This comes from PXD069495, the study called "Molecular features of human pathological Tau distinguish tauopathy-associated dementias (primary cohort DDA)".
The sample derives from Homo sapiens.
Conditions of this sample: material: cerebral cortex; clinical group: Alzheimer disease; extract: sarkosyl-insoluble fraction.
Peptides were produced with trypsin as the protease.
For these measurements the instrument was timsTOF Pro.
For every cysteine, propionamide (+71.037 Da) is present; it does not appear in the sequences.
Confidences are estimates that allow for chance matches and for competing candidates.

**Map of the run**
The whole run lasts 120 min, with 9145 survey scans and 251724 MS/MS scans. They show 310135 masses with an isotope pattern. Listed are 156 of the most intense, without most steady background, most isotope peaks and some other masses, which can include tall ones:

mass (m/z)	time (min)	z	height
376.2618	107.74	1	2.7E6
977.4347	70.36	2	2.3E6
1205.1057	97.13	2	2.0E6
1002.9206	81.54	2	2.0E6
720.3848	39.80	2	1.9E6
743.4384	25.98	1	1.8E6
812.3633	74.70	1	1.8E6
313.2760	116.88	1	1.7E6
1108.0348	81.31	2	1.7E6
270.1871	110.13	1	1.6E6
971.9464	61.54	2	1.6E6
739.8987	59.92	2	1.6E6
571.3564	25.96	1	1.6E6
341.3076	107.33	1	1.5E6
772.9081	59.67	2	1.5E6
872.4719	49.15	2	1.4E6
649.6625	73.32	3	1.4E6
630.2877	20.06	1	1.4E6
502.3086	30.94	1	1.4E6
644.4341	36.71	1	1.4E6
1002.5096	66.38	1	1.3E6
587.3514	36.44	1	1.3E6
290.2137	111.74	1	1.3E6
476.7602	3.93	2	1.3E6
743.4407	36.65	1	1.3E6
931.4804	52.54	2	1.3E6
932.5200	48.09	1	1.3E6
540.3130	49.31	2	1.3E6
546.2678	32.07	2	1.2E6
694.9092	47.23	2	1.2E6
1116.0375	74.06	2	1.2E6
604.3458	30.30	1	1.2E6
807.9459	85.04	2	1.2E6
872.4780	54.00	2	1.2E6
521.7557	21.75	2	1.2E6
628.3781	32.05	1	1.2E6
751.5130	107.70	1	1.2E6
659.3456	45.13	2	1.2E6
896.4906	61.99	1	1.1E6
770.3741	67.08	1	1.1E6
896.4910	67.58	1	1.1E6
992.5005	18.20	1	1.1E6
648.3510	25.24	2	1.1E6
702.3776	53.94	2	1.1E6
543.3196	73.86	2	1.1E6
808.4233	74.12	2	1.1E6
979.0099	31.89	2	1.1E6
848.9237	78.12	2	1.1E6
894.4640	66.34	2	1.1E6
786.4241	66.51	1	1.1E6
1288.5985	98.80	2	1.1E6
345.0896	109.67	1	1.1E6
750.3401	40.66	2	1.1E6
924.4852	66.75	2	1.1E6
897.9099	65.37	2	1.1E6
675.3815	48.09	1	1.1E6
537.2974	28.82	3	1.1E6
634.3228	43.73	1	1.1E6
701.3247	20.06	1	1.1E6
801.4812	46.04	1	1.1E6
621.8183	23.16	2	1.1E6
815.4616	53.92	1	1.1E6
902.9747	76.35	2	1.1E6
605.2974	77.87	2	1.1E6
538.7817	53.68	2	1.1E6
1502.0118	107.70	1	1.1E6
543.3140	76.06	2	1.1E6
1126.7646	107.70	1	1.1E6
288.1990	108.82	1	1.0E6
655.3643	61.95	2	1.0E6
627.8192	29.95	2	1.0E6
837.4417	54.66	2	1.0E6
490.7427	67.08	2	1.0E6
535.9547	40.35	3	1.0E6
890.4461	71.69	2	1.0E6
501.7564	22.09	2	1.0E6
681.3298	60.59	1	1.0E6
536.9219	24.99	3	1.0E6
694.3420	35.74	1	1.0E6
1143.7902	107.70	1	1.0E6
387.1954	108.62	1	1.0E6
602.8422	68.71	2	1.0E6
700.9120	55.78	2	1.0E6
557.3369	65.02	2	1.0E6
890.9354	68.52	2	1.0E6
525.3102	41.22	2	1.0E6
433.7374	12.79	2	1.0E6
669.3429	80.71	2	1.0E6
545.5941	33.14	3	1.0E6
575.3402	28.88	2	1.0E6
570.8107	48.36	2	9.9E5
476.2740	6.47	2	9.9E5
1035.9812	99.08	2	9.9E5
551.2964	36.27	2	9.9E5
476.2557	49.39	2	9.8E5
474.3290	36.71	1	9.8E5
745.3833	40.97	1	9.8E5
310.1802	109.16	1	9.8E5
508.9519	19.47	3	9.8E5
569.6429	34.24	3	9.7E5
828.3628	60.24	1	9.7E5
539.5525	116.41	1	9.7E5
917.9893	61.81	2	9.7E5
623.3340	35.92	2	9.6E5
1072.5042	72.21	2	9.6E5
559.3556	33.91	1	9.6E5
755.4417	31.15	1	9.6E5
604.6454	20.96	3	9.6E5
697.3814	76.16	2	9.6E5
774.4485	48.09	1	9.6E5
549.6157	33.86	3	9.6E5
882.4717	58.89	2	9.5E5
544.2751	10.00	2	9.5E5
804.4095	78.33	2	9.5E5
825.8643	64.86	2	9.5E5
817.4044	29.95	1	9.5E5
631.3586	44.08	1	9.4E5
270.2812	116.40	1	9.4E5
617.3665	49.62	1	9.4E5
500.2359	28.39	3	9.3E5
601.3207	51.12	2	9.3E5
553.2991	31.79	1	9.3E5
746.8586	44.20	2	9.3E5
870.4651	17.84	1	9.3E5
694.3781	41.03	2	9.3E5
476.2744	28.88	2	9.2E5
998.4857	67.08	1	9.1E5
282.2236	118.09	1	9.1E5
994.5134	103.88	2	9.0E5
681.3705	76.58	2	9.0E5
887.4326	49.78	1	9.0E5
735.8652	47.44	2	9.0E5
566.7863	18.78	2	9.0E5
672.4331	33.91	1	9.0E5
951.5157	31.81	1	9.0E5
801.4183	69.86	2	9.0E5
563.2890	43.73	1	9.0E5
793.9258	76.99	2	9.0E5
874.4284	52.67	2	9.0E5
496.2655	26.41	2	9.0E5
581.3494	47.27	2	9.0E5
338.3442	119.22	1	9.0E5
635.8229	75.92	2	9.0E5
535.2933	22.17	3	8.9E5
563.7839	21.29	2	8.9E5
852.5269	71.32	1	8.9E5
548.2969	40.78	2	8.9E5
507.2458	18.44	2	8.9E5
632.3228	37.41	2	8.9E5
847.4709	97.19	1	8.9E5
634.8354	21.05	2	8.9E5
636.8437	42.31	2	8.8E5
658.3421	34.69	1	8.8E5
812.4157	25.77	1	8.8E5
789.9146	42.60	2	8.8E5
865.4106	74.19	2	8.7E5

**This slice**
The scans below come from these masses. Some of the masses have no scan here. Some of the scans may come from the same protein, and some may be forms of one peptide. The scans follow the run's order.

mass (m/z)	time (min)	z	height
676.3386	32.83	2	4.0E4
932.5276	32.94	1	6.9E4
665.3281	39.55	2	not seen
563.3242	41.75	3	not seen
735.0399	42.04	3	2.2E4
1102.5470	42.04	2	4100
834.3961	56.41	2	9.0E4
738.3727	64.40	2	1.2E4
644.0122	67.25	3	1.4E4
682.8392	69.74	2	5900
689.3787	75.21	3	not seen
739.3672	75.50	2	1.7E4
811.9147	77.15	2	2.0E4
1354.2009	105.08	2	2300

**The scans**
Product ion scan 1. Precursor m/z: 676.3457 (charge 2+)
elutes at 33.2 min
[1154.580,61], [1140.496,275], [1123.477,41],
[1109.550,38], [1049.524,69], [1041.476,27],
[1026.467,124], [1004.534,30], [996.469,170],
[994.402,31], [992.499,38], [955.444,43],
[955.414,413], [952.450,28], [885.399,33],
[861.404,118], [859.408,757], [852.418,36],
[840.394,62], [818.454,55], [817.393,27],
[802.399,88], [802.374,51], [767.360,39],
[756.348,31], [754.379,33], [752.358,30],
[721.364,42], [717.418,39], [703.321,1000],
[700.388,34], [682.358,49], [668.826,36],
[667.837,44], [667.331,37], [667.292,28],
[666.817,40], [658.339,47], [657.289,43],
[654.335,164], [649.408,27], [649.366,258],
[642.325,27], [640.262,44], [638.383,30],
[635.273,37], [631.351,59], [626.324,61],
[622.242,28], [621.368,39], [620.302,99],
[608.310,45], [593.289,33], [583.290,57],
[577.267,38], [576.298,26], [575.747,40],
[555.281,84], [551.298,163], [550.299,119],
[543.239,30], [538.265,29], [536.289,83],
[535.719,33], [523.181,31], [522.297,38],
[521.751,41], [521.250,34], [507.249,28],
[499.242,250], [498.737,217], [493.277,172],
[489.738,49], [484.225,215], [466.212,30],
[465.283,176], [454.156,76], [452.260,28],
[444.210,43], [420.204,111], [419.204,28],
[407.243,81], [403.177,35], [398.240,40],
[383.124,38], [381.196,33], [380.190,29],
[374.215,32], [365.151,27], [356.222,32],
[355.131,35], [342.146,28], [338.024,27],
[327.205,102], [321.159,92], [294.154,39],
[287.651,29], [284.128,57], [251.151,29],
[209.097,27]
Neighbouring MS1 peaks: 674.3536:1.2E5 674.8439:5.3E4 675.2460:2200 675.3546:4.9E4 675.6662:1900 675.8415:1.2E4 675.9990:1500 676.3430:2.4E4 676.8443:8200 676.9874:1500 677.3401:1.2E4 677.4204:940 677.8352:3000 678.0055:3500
Annotation: 420.204 (y3 +CAR), 703.321 (y6 +PAD), 802.399 (y7 +V), 859.408 (y8 +G), 996.469 (y9 +H), 498.737 (y9^2), 1109.550 (y10 +I), 555.281 (y10^2), 356.222 (b3 +IEI), 493.277 (b4 +H), 550.299 (b5 +G), 649.366 (b6 +V), 403.177 (y3-NH3), 489.738 (y9-H2O^2), 631.351 (b6-H2O), 465.283 (a4), 621.368 (a6), 667.331 (prec-H2O^2), 667.837 (prec-NH3^2), 294.154 (int(HGV)), 407.243 (int(IHGV)), 499.242 (y9^2 M+1)
Proposed peptide: IEIHGVPADCAR (high)

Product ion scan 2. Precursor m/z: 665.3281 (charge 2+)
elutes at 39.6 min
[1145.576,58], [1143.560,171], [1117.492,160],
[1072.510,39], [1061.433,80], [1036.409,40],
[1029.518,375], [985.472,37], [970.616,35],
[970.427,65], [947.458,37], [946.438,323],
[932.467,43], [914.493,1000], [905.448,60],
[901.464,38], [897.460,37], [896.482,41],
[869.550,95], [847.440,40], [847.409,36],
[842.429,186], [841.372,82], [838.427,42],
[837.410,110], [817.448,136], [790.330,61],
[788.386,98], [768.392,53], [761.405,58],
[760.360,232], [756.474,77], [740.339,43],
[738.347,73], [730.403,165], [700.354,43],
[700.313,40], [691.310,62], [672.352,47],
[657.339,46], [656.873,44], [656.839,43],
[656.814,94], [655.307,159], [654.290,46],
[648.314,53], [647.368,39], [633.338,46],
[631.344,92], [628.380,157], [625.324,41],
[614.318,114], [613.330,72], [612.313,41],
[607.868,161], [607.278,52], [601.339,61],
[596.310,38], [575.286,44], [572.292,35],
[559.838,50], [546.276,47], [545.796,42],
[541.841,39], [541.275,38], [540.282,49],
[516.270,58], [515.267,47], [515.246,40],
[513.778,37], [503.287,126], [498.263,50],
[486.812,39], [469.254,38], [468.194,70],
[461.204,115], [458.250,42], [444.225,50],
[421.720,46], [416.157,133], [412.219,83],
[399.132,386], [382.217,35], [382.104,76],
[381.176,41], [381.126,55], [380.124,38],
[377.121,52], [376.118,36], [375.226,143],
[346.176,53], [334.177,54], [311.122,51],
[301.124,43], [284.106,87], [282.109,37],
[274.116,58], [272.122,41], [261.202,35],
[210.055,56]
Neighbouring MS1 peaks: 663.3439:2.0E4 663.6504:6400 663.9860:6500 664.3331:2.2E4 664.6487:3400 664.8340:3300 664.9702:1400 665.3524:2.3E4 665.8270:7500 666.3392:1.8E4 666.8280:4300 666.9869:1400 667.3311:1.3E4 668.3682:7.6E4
Annotation: 375.226 (y3 +DIK), 503.287 (y4 +Q), 631.344 (y5 +Q), 730.403 (y6 +V), 817.448 (y7 +S), 914.493 (y8 +P), 1029.518 (y9 +D), 515.267 (y9^2), 1143.560 (y10 +N), 572.292 (y10^2), 301.124 (b2 +WN), 416.157 (b3 +D), 613.330 (y5-H2O), 614.318 (y5-NH3), 896.482 (y8-H2O), 897.460 (y8-NH3), 284.106 (b2-NH3), 399.132 (b3-NH3), 656.814 (prec-NH3^2), 412.219 (int(PSVQ)), 540.282 (int(PSVQQ)), 655.307 (int(PSVQQD))
Proposed peptide: WNDPSVQQDIK (high)

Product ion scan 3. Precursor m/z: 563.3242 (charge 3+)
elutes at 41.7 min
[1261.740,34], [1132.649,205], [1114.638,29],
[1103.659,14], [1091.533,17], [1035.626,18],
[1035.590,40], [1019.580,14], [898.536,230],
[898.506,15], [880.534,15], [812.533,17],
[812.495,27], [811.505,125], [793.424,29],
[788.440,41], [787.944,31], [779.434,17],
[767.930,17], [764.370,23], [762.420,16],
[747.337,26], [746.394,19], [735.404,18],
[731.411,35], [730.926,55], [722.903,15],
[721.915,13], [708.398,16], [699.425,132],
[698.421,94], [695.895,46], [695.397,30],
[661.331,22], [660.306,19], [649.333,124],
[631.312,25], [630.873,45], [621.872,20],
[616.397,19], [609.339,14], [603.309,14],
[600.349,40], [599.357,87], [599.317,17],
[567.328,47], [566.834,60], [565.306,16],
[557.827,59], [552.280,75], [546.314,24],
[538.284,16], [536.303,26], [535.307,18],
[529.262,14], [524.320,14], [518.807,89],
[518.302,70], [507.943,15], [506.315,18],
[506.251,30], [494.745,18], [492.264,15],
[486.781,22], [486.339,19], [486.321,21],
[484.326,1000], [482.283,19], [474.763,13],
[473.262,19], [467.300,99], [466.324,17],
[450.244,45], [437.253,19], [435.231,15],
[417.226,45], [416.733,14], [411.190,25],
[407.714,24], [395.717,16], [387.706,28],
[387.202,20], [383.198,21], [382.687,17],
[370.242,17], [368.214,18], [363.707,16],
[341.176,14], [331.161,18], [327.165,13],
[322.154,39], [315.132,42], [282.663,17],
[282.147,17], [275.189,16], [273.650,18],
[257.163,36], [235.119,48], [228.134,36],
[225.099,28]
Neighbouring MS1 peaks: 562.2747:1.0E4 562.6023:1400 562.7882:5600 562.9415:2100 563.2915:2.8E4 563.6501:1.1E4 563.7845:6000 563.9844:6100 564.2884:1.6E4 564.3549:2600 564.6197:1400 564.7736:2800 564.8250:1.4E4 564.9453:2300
Annotation: 484.326 (y4), 599.357 (y5 +D), 698.421 (y6 +V), 811.505 (y7 +I), 898.536 (y8 +S), 1035.590 (y9 +H), 518.302 (y9^2), 1132.649 (y10 +P), 566.834 (y10^2), 630.873 (y11^2 +K), 695.397 (y12^2 +E), 787.944 (y14^2 +NA), 228.134 (b2 +LN), 395.717 (b7^2), 257.163 (y2-NH3), 370.242 (y3-NH3), 467.300 (y4-NH3), 880.534 (y8-H2O), 1114.638 (y10-H2O), 557.827 (y10-H2O^2), 621.872 (y11-H2O^2), 721.915 (y13-H2O^2), 282.147 (b3-NH3), 411.190 (b4-NH3), 387.202 (b7-NH3^2), 536.303 (b10-H2O^2), 225.099 (int(HS)), 235.119 (int(PH)), 315.132 (int(NAE)), 322.154 (int(PHS)), 437.253 (int(HSIV)), 450.244 (int(KPHS)), 649.333 (int(PHSIVD)), 518.807 (y9^2 M+1), 695.895 (y12^2 M+1), 788.440 (y14^2 M+1)
Proposed peptide: LNAEKPHSIVDPLVR (high)

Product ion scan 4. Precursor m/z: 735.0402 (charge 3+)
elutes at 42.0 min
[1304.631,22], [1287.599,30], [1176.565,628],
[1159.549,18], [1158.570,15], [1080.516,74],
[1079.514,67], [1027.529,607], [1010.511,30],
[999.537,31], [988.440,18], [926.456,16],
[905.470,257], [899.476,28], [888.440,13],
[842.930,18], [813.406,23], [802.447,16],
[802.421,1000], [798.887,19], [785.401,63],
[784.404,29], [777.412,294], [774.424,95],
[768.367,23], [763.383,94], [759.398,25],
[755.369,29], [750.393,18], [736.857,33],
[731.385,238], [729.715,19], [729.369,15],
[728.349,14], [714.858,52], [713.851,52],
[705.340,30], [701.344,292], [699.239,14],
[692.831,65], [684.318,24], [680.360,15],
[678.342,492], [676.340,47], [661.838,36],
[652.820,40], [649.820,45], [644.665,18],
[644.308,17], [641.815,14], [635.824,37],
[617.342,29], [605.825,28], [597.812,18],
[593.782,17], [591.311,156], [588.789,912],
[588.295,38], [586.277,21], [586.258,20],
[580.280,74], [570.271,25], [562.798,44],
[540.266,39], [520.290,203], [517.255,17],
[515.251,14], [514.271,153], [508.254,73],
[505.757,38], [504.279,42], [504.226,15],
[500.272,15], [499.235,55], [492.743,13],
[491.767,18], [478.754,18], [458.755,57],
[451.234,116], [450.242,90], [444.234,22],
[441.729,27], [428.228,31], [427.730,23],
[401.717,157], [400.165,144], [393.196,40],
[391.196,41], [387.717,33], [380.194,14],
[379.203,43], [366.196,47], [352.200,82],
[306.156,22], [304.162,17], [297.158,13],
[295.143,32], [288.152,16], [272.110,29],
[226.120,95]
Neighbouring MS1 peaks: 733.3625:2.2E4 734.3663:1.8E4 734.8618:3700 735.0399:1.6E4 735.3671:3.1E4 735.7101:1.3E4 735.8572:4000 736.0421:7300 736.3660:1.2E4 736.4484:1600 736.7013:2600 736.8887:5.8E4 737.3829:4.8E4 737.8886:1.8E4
Annotation: 304.162 (y2 +ER), 391.196 (y3 +S), 504.279 (y4 +L), 591.311 (y5 +S), 678.342 (y6 +S), 777.412 (y7 +V), 905.470 (y8 +Q), 1079.514 (y9 +C), 540.266 (y9^2), 1176.565 (y10 +P), 588.789 (y10^2), 1304.631 (y11 +Q), 652.820 (y11^2), 701.344 (y12^2 +P), 736.857 (y13^2 +A), 926.456 (y17^2), 352.200 (b3 +TLH), 520.290 (b5 +PA), 617.342 (b6 +P), 731.385 (b7 +N), 366.196 (b7^2), 802.421 (b8 +A), 401.717 (b8^2), 899.476 (b9 +P), 450.242 (b9^2), 1027.529 (b10 +Q), 514.271 (b10^2), 562.798 (b11^2 +P), 649.820 (b12^2 +C), 713.851 (b13^2 +Q), 763.383 (b14^2 +V), 759.398 (y7-H2O), 888.440 (y8-NH3), 444.234 (y8-H2O^2), 1158.570 (y10-H2O), 1159.549 (y10-NH3), 580.280 (y10-NH3^2), 1287.599 (y11-NH3), 644.308 (y11-NH3^2), 692.831 (y12-NH3^2), 728.349 (y13-NH3^2), 784.404 (b8-H2O), 785.401 (b8-NH3), 441.729 (b9-NH3^2), 1010.511 (b10-NH3), 505.757 (b10-NH3^2), 705.340 (b13-NH3^2), 774.424 (a8), 999.537 (a10), 729.369 (prec-NH3^3), 226.120 (int(PQ)), 297.158 (int(APQ)), 306.156 (int(HPA)), 380.194 (int(PAPN)), 400.165 (int(QPC)), 451.234 (int(PAPNA)), 499.235 (int(PCQV)), 508.254 (int(PNAPQ)), 1080.516 (y9 M+1)
Proposed peptide: TLHPAPNAPQPCQVSSLSER (high)

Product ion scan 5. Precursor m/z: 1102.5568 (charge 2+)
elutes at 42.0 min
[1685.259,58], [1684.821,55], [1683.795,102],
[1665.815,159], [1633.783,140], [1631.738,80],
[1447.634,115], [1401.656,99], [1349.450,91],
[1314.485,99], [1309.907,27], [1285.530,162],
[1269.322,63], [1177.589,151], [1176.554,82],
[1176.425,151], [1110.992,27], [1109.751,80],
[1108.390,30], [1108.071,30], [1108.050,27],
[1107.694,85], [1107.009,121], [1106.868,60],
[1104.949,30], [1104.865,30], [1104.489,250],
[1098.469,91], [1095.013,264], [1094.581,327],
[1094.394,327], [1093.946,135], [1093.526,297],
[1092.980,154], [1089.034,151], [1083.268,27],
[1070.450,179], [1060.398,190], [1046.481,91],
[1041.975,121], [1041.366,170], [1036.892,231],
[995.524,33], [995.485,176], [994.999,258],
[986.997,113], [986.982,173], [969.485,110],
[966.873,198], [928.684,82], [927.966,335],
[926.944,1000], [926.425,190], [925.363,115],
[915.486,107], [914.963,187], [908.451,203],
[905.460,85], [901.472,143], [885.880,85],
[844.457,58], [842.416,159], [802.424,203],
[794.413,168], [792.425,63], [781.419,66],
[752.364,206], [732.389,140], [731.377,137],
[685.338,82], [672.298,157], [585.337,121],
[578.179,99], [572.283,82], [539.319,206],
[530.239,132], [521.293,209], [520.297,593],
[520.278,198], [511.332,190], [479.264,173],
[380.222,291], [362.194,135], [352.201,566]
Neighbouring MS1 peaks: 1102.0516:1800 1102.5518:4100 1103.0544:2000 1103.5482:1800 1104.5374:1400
Annotation: 905.460 (y8), 1176.554 (y10 +PC), 1401.656 (y12 +PQ), 1683.795 (y15 +PNA), 842.416 (y15^2), 994.999 (y18^2 +HPA), 352.201 (b3 +TLH), 520.297 (b5 +PA), 731.377 (b7 +PN), 802.424 (b8 +A), 1665.815 (y15-H2O), 1093.526 (prec-NH3^2)
Proposed peptide: TLHPAPNAPQPCQVSSLSER picked at isotope +1 (low)

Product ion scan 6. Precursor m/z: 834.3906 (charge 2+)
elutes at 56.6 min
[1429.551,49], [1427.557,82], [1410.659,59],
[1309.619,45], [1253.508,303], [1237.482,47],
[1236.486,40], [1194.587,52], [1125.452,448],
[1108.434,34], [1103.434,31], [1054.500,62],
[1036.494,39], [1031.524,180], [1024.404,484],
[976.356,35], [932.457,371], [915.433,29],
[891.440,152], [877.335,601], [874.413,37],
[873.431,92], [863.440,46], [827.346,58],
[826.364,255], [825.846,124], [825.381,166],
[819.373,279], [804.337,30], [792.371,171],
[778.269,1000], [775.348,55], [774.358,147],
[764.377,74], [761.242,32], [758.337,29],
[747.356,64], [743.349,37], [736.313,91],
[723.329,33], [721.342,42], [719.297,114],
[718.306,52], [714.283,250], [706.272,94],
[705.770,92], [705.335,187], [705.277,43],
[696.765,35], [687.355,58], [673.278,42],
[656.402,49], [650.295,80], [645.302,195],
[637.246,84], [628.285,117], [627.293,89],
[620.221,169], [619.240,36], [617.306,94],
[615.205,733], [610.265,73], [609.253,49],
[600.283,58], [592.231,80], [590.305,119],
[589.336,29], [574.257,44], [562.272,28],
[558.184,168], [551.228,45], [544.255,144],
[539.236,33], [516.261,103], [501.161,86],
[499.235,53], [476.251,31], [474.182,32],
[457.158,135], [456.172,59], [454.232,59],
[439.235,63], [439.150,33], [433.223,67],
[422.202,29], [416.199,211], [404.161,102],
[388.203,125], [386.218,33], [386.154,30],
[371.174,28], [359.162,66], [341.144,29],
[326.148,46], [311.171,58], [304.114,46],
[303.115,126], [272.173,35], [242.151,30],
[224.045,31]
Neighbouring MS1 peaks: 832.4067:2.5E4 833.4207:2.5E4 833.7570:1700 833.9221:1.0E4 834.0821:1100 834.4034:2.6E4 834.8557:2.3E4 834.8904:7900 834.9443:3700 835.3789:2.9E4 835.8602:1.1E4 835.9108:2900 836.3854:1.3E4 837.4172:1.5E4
Annotation: 272.173 (y2 +PR), 386.218 (y3 +N), 590.305 (y5 +GF), 705.335 (y6 +N[Deamidated]), 819.373 (y7 +N), 932.457 (y8 +L), 1031.524 (y9 +V), 516.261 (y9^2), 1194.587 (y10 +Y), 1309.619 (y11 +D), 1410.659 (y12 +T), 474.182 (b4), 637.246 (b5 +Y), 736.313 (b6 +V), 915.433 (y8-NH3), 341.144 (b3-H2O), 456.172 (b4-H2O), 457.158 (b4-NH3), 619.240 (b5-H2O), 620.221 (b5-NH3), 718.306 (b6-H2O), 719.297 (b6-NH3), 609.253 (a5), 825.381 (prec-H2O^2)
Proposed peptide: QETDYVLNN[Deamidated]GFNPR (high)

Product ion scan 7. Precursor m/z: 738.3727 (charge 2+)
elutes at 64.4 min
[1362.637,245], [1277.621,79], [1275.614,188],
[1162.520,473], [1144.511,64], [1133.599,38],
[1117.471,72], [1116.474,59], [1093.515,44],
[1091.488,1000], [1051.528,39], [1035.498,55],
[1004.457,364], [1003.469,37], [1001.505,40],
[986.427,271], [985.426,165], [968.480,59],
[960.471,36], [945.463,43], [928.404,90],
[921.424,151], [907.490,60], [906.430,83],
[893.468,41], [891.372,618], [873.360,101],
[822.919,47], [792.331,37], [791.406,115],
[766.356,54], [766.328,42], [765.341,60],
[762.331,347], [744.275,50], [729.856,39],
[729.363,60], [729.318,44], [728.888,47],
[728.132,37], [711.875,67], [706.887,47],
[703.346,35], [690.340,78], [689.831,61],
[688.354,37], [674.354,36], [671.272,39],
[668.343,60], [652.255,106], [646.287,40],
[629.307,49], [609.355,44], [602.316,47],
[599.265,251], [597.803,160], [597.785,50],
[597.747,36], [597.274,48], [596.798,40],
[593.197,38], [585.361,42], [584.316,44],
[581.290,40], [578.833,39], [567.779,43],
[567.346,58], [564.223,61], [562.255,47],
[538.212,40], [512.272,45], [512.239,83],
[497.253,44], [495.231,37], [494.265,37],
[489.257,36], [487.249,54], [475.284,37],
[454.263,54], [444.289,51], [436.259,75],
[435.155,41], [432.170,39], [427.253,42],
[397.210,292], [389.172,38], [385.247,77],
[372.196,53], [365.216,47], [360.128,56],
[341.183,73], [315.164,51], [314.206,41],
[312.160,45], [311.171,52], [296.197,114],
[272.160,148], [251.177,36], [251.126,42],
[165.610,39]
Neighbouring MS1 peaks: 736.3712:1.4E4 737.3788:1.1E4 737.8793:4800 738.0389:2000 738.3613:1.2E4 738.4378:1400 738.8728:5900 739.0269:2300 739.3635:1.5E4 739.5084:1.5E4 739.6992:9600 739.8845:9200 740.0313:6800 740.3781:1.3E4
Annotation: 397.210 (y3 +YSK), 512.239 (y4 +D), 599.265 (y5 +S), 762.331 (y6 +Y), 891.372 (y7 +E), 1004.457 (y8 +L), 1091.488 (y9 +S), 1162.520 (y10 +A), 1275.614 (y11 +L), 1362.637 (y12 +S), 314.206 (b3 +ISL), 385.247 (b4 +A), 585.361 (b6 +SL), 873.360 (y7-H2O), 986.427 (y8-H2O), 1144.511 (y10-H2O), 629.307 (y11-H2O^2), 296.197 (b3-H2O), 454.263 (b5-H2O), 567.346 (b6-H2O), 729.363 (prec-H2O^2), 729.856 (prec-NH3^2), 272.160 (int(SLA))
Proposed peptide: ISLASLEYSDYSK (high)

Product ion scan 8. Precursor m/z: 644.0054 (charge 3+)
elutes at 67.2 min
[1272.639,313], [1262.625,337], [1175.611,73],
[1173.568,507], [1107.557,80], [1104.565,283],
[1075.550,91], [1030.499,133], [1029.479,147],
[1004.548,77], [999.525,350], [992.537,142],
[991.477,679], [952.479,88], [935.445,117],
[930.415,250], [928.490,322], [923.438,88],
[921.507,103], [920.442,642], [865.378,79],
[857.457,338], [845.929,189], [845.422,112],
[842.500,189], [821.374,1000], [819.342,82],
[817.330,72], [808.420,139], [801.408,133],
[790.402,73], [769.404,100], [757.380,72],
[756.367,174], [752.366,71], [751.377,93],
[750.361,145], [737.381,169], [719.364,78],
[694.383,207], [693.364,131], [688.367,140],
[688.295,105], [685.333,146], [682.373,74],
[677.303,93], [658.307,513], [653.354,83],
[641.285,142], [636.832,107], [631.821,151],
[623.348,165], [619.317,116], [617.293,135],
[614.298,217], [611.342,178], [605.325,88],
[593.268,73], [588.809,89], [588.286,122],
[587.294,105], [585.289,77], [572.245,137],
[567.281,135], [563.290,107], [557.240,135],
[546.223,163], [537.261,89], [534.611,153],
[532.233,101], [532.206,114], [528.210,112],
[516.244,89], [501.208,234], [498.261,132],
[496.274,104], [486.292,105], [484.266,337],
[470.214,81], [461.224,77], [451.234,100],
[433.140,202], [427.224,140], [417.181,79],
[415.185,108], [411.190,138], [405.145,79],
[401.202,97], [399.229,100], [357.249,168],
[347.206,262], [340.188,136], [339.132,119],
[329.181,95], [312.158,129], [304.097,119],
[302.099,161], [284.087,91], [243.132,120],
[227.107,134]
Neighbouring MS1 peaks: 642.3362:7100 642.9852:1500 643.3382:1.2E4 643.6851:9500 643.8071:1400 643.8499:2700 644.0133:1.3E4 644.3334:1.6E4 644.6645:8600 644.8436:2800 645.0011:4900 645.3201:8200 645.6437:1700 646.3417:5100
Annotation: 347.206 (y3 +ATR), 484.266 (y4 +H), 658.307 (y5 +C), 821.374 (y6 +Y), 411.190 (y6^2), 920.442 (y7 +V), 991.477 (y8 +A), 1104.565 (y9 +L), 1175.611 (y10 +A), 1262.625 (y11 +S), 631.821 (y11^2), 688.367 (y12^2 +L), 801.408 (y14^2 +PE), 534.611 (y14^3), 329.181 (b3 +QIS), 641.285 (y5-NH3), 312.158 (b3-NH3), 537.261 (b5-H2O), 737.381 (b7-H2O), 808.420 (b8-H2O), 921.507 (b9-H2O), 992.537 (b10-H2O), 340.188 (int(PEL)), 401.202 (int(ELSA)), 611.342 (int(PELSAL))
Proposed peptide: QISPELSALAVYCHATR (high)
Probable second peptide in the scan: IEGDMIVCAAYAHELPK/3 at m/z 644.32, with 243.132 (b2), 357.249 (y3), 415.185 (b4), 486.292 (y4), 546.223 (b5), 623.348 (y5), 857.457 (y7), 928.490 (y8), 999.525 (y9), 1173.568 (y10), 1272.639 (y11)

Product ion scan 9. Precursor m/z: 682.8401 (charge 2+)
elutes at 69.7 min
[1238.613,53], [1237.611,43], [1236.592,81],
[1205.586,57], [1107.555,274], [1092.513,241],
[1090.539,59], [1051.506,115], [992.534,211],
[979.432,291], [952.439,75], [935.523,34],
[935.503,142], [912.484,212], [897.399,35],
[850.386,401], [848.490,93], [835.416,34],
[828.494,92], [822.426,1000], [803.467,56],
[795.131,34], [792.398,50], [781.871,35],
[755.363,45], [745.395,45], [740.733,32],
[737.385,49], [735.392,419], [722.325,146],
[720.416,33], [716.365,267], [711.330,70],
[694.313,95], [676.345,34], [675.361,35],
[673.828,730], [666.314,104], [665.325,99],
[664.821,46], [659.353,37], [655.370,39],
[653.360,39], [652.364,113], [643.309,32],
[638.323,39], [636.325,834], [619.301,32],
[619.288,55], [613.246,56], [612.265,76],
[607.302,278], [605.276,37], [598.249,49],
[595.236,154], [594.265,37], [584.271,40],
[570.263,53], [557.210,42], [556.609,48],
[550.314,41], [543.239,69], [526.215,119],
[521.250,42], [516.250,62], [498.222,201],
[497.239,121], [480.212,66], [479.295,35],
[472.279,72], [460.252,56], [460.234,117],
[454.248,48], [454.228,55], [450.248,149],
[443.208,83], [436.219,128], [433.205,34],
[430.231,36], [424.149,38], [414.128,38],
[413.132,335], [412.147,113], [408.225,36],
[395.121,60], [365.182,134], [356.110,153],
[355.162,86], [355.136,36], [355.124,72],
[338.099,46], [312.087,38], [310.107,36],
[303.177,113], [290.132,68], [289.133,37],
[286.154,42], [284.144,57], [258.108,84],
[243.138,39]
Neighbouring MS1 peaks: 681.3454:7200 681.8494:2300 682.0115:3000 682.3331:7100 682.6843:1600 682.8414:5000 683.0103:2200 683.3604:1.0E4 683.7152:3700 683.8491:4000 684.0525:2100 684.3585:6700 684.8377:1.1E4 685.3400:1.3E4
Annotation: 303.177 (y2 +QR), 450.248 (y3 +F), 636.325 (y4 +W), 735.392 (y5 +V), 822.426 (y6 +S), 935.503 (y7 +L), 992.534 (y8 +G), 1107.555 (y9 +D), 1236.592 (y10 +E), 258.108 (b2 +QE), 543.239 (b5 +DGL), 286.154 (y2-NH3), 619.301 (y4-NH3), 1090.539 (y9-NH3), 355.124 (b3-H2O), 356.110 (b3-NH3), 412.147 (b4-H2O), 413.132 (b4-NH3), 526.215 (b5-NH3), 612.265 (b6-H2O), 613.246 (b6-NH3), 711.330 (b7-H2O), 897.399 (b8-H2O), 673.828 (prec-H2O^2)
Proposed peptide: QEDGLSVWFQR (high)

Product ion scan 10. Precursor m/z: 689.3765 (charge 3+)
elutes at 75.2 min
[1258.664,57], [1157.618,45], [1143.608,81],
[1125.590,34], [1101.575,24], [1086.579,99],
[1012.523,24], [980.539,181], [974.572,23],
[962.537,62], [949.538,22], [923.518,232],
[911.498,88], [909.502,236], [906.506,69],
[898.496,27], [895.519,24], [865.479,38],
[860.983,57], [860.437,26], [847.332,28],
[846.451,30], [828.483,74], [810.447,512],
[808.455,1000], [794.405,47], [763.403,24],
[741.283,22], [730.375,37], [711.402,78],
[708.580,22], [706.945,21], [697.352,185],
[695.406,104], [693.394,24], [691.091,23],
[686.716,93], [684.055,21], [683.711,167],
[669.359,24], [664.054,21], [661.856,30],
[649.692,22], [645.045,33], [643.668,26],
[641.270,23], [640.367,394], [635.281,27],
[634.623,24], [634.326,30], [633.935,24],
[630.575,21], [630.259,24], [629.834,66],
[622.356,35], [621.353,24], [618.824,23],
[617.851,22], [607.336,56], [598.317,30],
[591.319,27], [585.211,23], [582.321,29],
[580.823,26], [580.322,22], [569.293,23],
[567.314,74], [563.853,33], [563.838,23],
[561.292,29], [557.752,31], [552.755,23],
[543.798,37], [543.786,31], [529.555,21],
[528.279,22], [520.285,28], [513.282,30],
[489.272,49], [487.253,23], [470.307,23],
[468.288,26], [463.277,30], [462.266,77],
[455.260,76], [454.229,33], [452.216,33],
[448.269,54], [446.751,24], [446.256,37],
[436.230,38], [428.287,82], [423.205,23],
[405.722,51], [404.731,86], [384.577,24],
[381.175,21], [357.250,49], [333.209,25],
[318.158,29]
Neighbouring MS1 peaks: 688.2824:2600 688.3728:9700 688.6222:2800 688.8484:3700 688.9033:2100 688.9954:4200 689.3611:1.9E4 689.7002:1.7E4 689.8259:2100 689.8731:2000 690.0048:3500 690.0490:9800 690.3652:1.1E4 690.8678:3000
Annotation: 357.250 (y3 +PLK), 428.287 (y4 +A), 640.367 (y6 +PD), 711.402 (y7 +A), 808.455 (y8 +P), 404.731 (y8^2), 909.502 (y9 +T), 455.260 (y9^2), 980.539 (y10 +A), 1143.608 (y11 +Y), 697.352 (b6), 810.447 (b7 +L), 405.722 (b7^2), 923.518 (b8 +L), 462.266 (b8^2), 1086.579 (b9 +Y), 543.798 (b9^2), 1157.618 (b10 +A), 1258.664 (b11 +T), 629.834 (b11^2), 622.356 (y6-H2O), 693.394 (y7-H2O), 446.256 (y9-H2O^2), 962.537 (y10-H2O), 1125.590 (y11-H2O), 669.359 (b12-H2O^2), 895.519 (a8), 683.711 (prec-NH3^3), 381.175 (int(PAPD)), 452.216 (int(PAPDA)), 454.229 (int(PENL)), 567.314 (int(PENLL)), 730.375 (int(PENLLY))
Proposed peptide: DLKPENLLYATPAPDAPLK (high)

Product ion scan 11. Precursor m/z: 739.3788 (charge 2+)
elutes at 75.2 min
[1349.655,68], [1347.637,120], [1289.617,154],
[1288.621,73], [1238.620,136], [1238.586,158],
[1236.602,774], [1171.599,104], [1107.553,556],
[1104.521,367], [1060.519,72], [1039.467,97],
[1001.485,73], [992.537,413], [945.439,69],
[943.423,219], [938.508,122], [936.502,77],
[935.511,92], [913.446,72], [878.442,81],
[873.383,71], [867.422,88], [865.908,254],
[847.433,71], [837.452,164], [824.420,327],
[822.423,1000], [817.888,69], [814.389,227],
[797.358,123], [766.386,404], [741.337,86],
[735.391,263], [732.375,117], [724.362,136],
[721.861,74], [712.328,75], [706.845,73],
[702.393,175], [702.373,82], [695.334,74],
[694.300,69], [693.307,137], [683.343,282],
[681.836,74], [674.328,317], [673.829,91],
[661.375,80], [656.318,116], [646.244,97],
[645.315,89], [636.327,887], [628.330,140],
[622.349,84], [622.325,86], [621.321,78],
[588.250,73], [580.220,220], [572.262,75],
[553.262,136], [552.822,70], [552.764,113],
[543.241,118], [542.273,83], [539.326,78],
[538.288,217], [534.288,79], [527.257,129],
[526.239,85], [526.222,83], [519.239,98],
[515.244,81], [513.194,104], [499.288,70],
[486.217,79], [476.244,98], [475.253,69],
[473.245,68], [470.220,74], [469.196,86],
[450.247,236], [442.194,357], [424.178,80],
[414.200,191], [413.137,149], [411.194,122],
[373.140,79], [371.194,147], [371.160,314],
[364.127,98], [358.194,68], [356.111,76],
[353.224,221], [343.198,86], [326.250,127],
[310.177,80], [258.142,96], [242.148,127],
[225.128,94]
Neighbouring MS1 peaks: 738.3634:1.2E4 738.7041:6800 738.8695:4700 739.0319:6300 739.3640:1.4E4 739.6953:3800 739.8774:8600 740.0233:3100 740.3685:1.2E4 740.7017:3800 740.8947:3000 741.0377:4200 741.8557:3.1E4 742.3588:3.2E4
Compared with scan 9, the neutral mass is about 113.08 Da heavier. Recurring here: scan 9's y3, y4, y5, y6, y7, y8, y9 and y10. Shifted by that mass: scan 9's b2 to 371.194 (b3 here), b5 to 656.318 (b6 here).
Annotation: 450.247 (y3 +FQR), 636.327 (y4 +W), 735.391 (y5 +V), 822.423 (y6 +S), 935.511 (y7 +L), 992.537 (y8 +G), 1107.553 (y9 +D), 1236.602 (y10 +E), 242.148 (b2 +LQ), 371.194 (b3 +E), 486.217 (b4 +D), 543.241 (b5 +G), 656.318 (b6 +L), 1347.637 (y11-NH3), 673.829 (y11-H2O^2), 674.328 (y11-NH3^2), 469.196 (b4-NH3), 526.222 (b5-NH3), 824.420 (b8-H2O), 343.198 (a3), 515.244 (a5), 628.330 (a6)
Proposed peptide: LQEDGLSVWFQR (high)

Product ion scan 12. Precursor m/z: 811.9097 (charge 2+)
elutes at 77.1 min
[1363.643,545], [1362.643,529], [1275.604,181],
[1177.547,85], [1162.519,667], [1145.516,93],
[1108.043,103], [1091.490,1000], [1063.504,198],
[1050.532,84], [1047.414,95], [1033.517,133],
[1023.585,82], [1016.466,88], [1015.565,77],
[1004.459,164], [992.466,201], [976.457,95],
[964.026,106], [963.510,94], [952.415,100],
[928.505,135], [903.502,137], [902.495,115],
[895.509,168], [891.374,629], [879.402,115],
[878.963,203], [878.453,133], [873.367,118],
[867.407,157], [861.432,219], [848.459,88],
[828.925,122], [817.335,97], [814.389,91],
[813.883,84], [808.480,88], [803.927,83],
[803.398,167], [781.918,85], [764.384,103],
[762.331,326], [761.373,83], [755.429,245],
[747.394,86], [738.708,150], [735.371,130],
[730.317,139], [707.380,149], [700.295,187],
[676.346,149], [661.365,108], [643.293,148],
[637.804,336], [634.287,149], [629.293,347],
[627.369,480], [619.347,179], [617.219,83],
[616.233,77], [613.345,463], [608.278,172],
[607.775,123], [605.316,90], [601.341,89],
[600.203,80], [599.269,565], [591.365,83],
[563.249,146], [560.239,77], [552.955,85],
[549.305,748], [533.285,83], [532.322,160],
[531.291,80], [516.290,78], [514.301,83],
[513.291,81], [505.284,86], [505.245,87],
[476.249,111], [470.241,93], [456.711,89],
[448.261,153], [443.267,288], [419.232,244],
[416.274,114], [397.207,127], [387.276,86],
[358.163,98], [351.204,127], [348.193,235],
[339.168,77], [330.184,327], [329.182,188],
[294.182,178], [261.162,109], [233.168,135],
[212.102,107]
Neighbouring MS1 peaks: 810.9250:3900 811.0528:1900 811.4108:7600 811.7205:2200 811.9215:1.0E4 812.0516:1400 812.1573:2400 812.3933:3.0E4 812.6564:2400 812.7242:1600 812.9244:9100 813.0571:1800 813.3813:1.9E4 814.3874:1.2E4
Relative to scan 7, the neutral mass is about 147.07 Da heavier. Recurring here: scan 7's y5, y6, y7, y8, y9, y10, y11 and y12.
Annotation: 397.207 (y3 +YSK), 599.269 (y5 +SD), 762.331 (y6 +Y), 891.374 (y7 +E), 1004.459 (y8 +L), 1091.490 (y9 +S), 1162.519 (y10 +A), 1275.604 (y11 +L), 1362.643 (y12 +S), 261.162 (b2 +FI), 348.193 (b3 +S), 619.347 (b6 +LAS), 873.367 (y7-H2O), 330.184 (b3-H2O), 443.267 (b4-H2O), 514.301 (b5-H2O), 601.341 (b6-H2O), 233.168 (a2), 803.398 (prec-NH3^2), 1363.643 (y12 M+1)
Proposed peptide: FISLASLEYSDYSK (high)
Probable second peptide in the scan: CPTDELSLTNCAVVNEKDFQSGQHVIVR/4 at m/z 811.90, with 808.480 (y7), 817.335 (b7), 895.509 (y8), 1145.516 (b10)

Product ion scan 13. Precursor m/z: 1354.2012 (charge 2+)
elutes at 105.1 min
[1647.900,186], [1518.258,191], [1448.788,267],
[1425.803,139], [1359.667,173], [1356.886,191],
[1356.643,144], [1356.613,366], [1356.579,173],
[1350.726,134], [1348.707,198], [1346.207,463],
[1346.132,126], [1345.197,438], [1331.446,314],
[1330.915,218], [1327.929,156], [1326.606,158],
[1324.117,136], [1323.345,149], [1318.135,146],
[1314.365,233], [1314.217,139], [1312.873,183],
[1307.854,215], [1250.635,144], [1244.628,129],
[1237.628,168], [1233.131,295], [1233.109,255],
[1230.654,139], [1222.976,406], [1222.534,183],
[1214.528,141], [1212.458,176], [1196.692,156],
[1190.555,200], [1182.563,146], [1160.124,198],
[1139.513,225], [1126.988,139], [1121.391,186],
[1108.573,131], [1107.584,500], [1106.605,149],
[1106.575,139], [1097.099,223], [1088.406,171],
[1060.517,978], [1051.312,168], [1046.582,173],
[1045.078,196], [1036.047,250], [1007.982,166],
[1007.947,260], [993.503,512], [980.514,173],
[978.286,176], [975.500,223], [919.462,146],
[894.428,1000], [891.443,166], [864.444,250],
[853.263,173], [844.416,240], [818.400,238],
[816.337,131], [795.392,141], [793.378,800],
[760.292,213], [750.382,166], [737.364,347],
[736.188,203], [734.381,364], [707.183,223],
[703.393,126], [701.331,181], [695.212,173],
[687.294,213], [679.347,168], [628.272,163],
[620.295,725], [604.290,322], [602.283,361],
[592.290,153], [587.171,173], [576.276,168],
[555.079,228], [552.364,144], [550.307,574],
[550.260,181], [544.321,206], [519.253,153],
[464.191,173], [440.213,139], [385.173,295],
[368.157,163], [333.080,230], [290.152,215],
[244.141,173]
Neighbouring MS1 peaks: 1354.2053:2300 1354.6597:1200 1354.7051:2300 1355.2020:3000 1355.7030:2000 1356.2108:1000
Annotation: 290.152 (y2 +DR), 550.307 (y4 +LF), 679.347 (y5 +E), 793.378 (y7 +GG), 894.428 (y8 +T), 993.503 (y9 +V), 1106.575 (y10 +L), 1348.707 (y12 +LE), 1647.900 (y15 +SLV), 1233.131 (y22^2), 519.253 (b4), 620.295 (b5 +T), 818.400 (b7 +PT), 1060.517 (b9 +EI), 975.500 (y9-H2O), 1036.047 (y19-NH3^2), 602.283 (b5-H2O), 1345.197 (prec-H2O^2)
Proposed peptide: EIFETPTEISLVLELVTGGELFDR (high)

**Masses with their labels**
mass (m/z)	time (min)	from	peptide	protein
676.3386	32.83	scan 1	IEIHGVPADCAR	PLCD3
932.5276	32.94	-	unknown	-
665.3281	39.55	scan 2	WNDPSVQQDIK	HSPA5
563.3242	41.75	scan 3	LNAEKPHSIVDPLVR	PLCD3
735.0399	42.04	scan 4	TLHPAPNAPQPCQVSSLSER	PLCD3
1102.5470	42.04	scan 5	TLHPAPNAPQPCQVSSLSER picked at isotope +1 (only a guess)	PLCD3, if the peptide is right
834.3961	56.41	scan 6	QETDYVLNN[Deamidated]GFNPR	PLCD3
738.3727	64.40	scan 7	ISLASLEYSDYSK	EIF2B1
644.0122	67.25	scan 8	QISPELSALAVYCHATR	PLCD3
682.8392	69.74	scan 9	QEDGLSVWFQR	PLCD3
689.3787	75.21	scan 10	DLKPENLLYATPAPDAPLK	CAMK4
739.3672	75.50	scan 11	LQEDGLSVWFQR	PLCD3
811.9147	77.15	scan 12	FISLASLEYSDYSK	EIF2B1
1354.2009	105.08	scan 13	EIFETPTEISLVLELVTGGELFDR	CAMK4

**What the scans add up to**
- Scans 1, 3, 4, 6, 8, 9 and 11: 7 peptides of 1-phosphatidylinositol 4,5-bisphosphate phosphodiesterase delta-3 (PLCD3, Q8N3E9). These scans cover residues 87-98, 523-539, 542-561 and 675-715 of its 789 residues. Scan 5 may belong here too.
- Scans 7 and 12: 2 peptides of Translation initiation factor eIF2B subunit alpha (EIF2B1, Q14232). These scans cover residues 75-88 of its 305 residues.
- Scans 10 and 13: 2 peptides of Calcium/calmodulin-dependent protein kinase type IV (CAMK4, Q16566). These scans cover residues 106-129 and 164-182 of its 473 residues.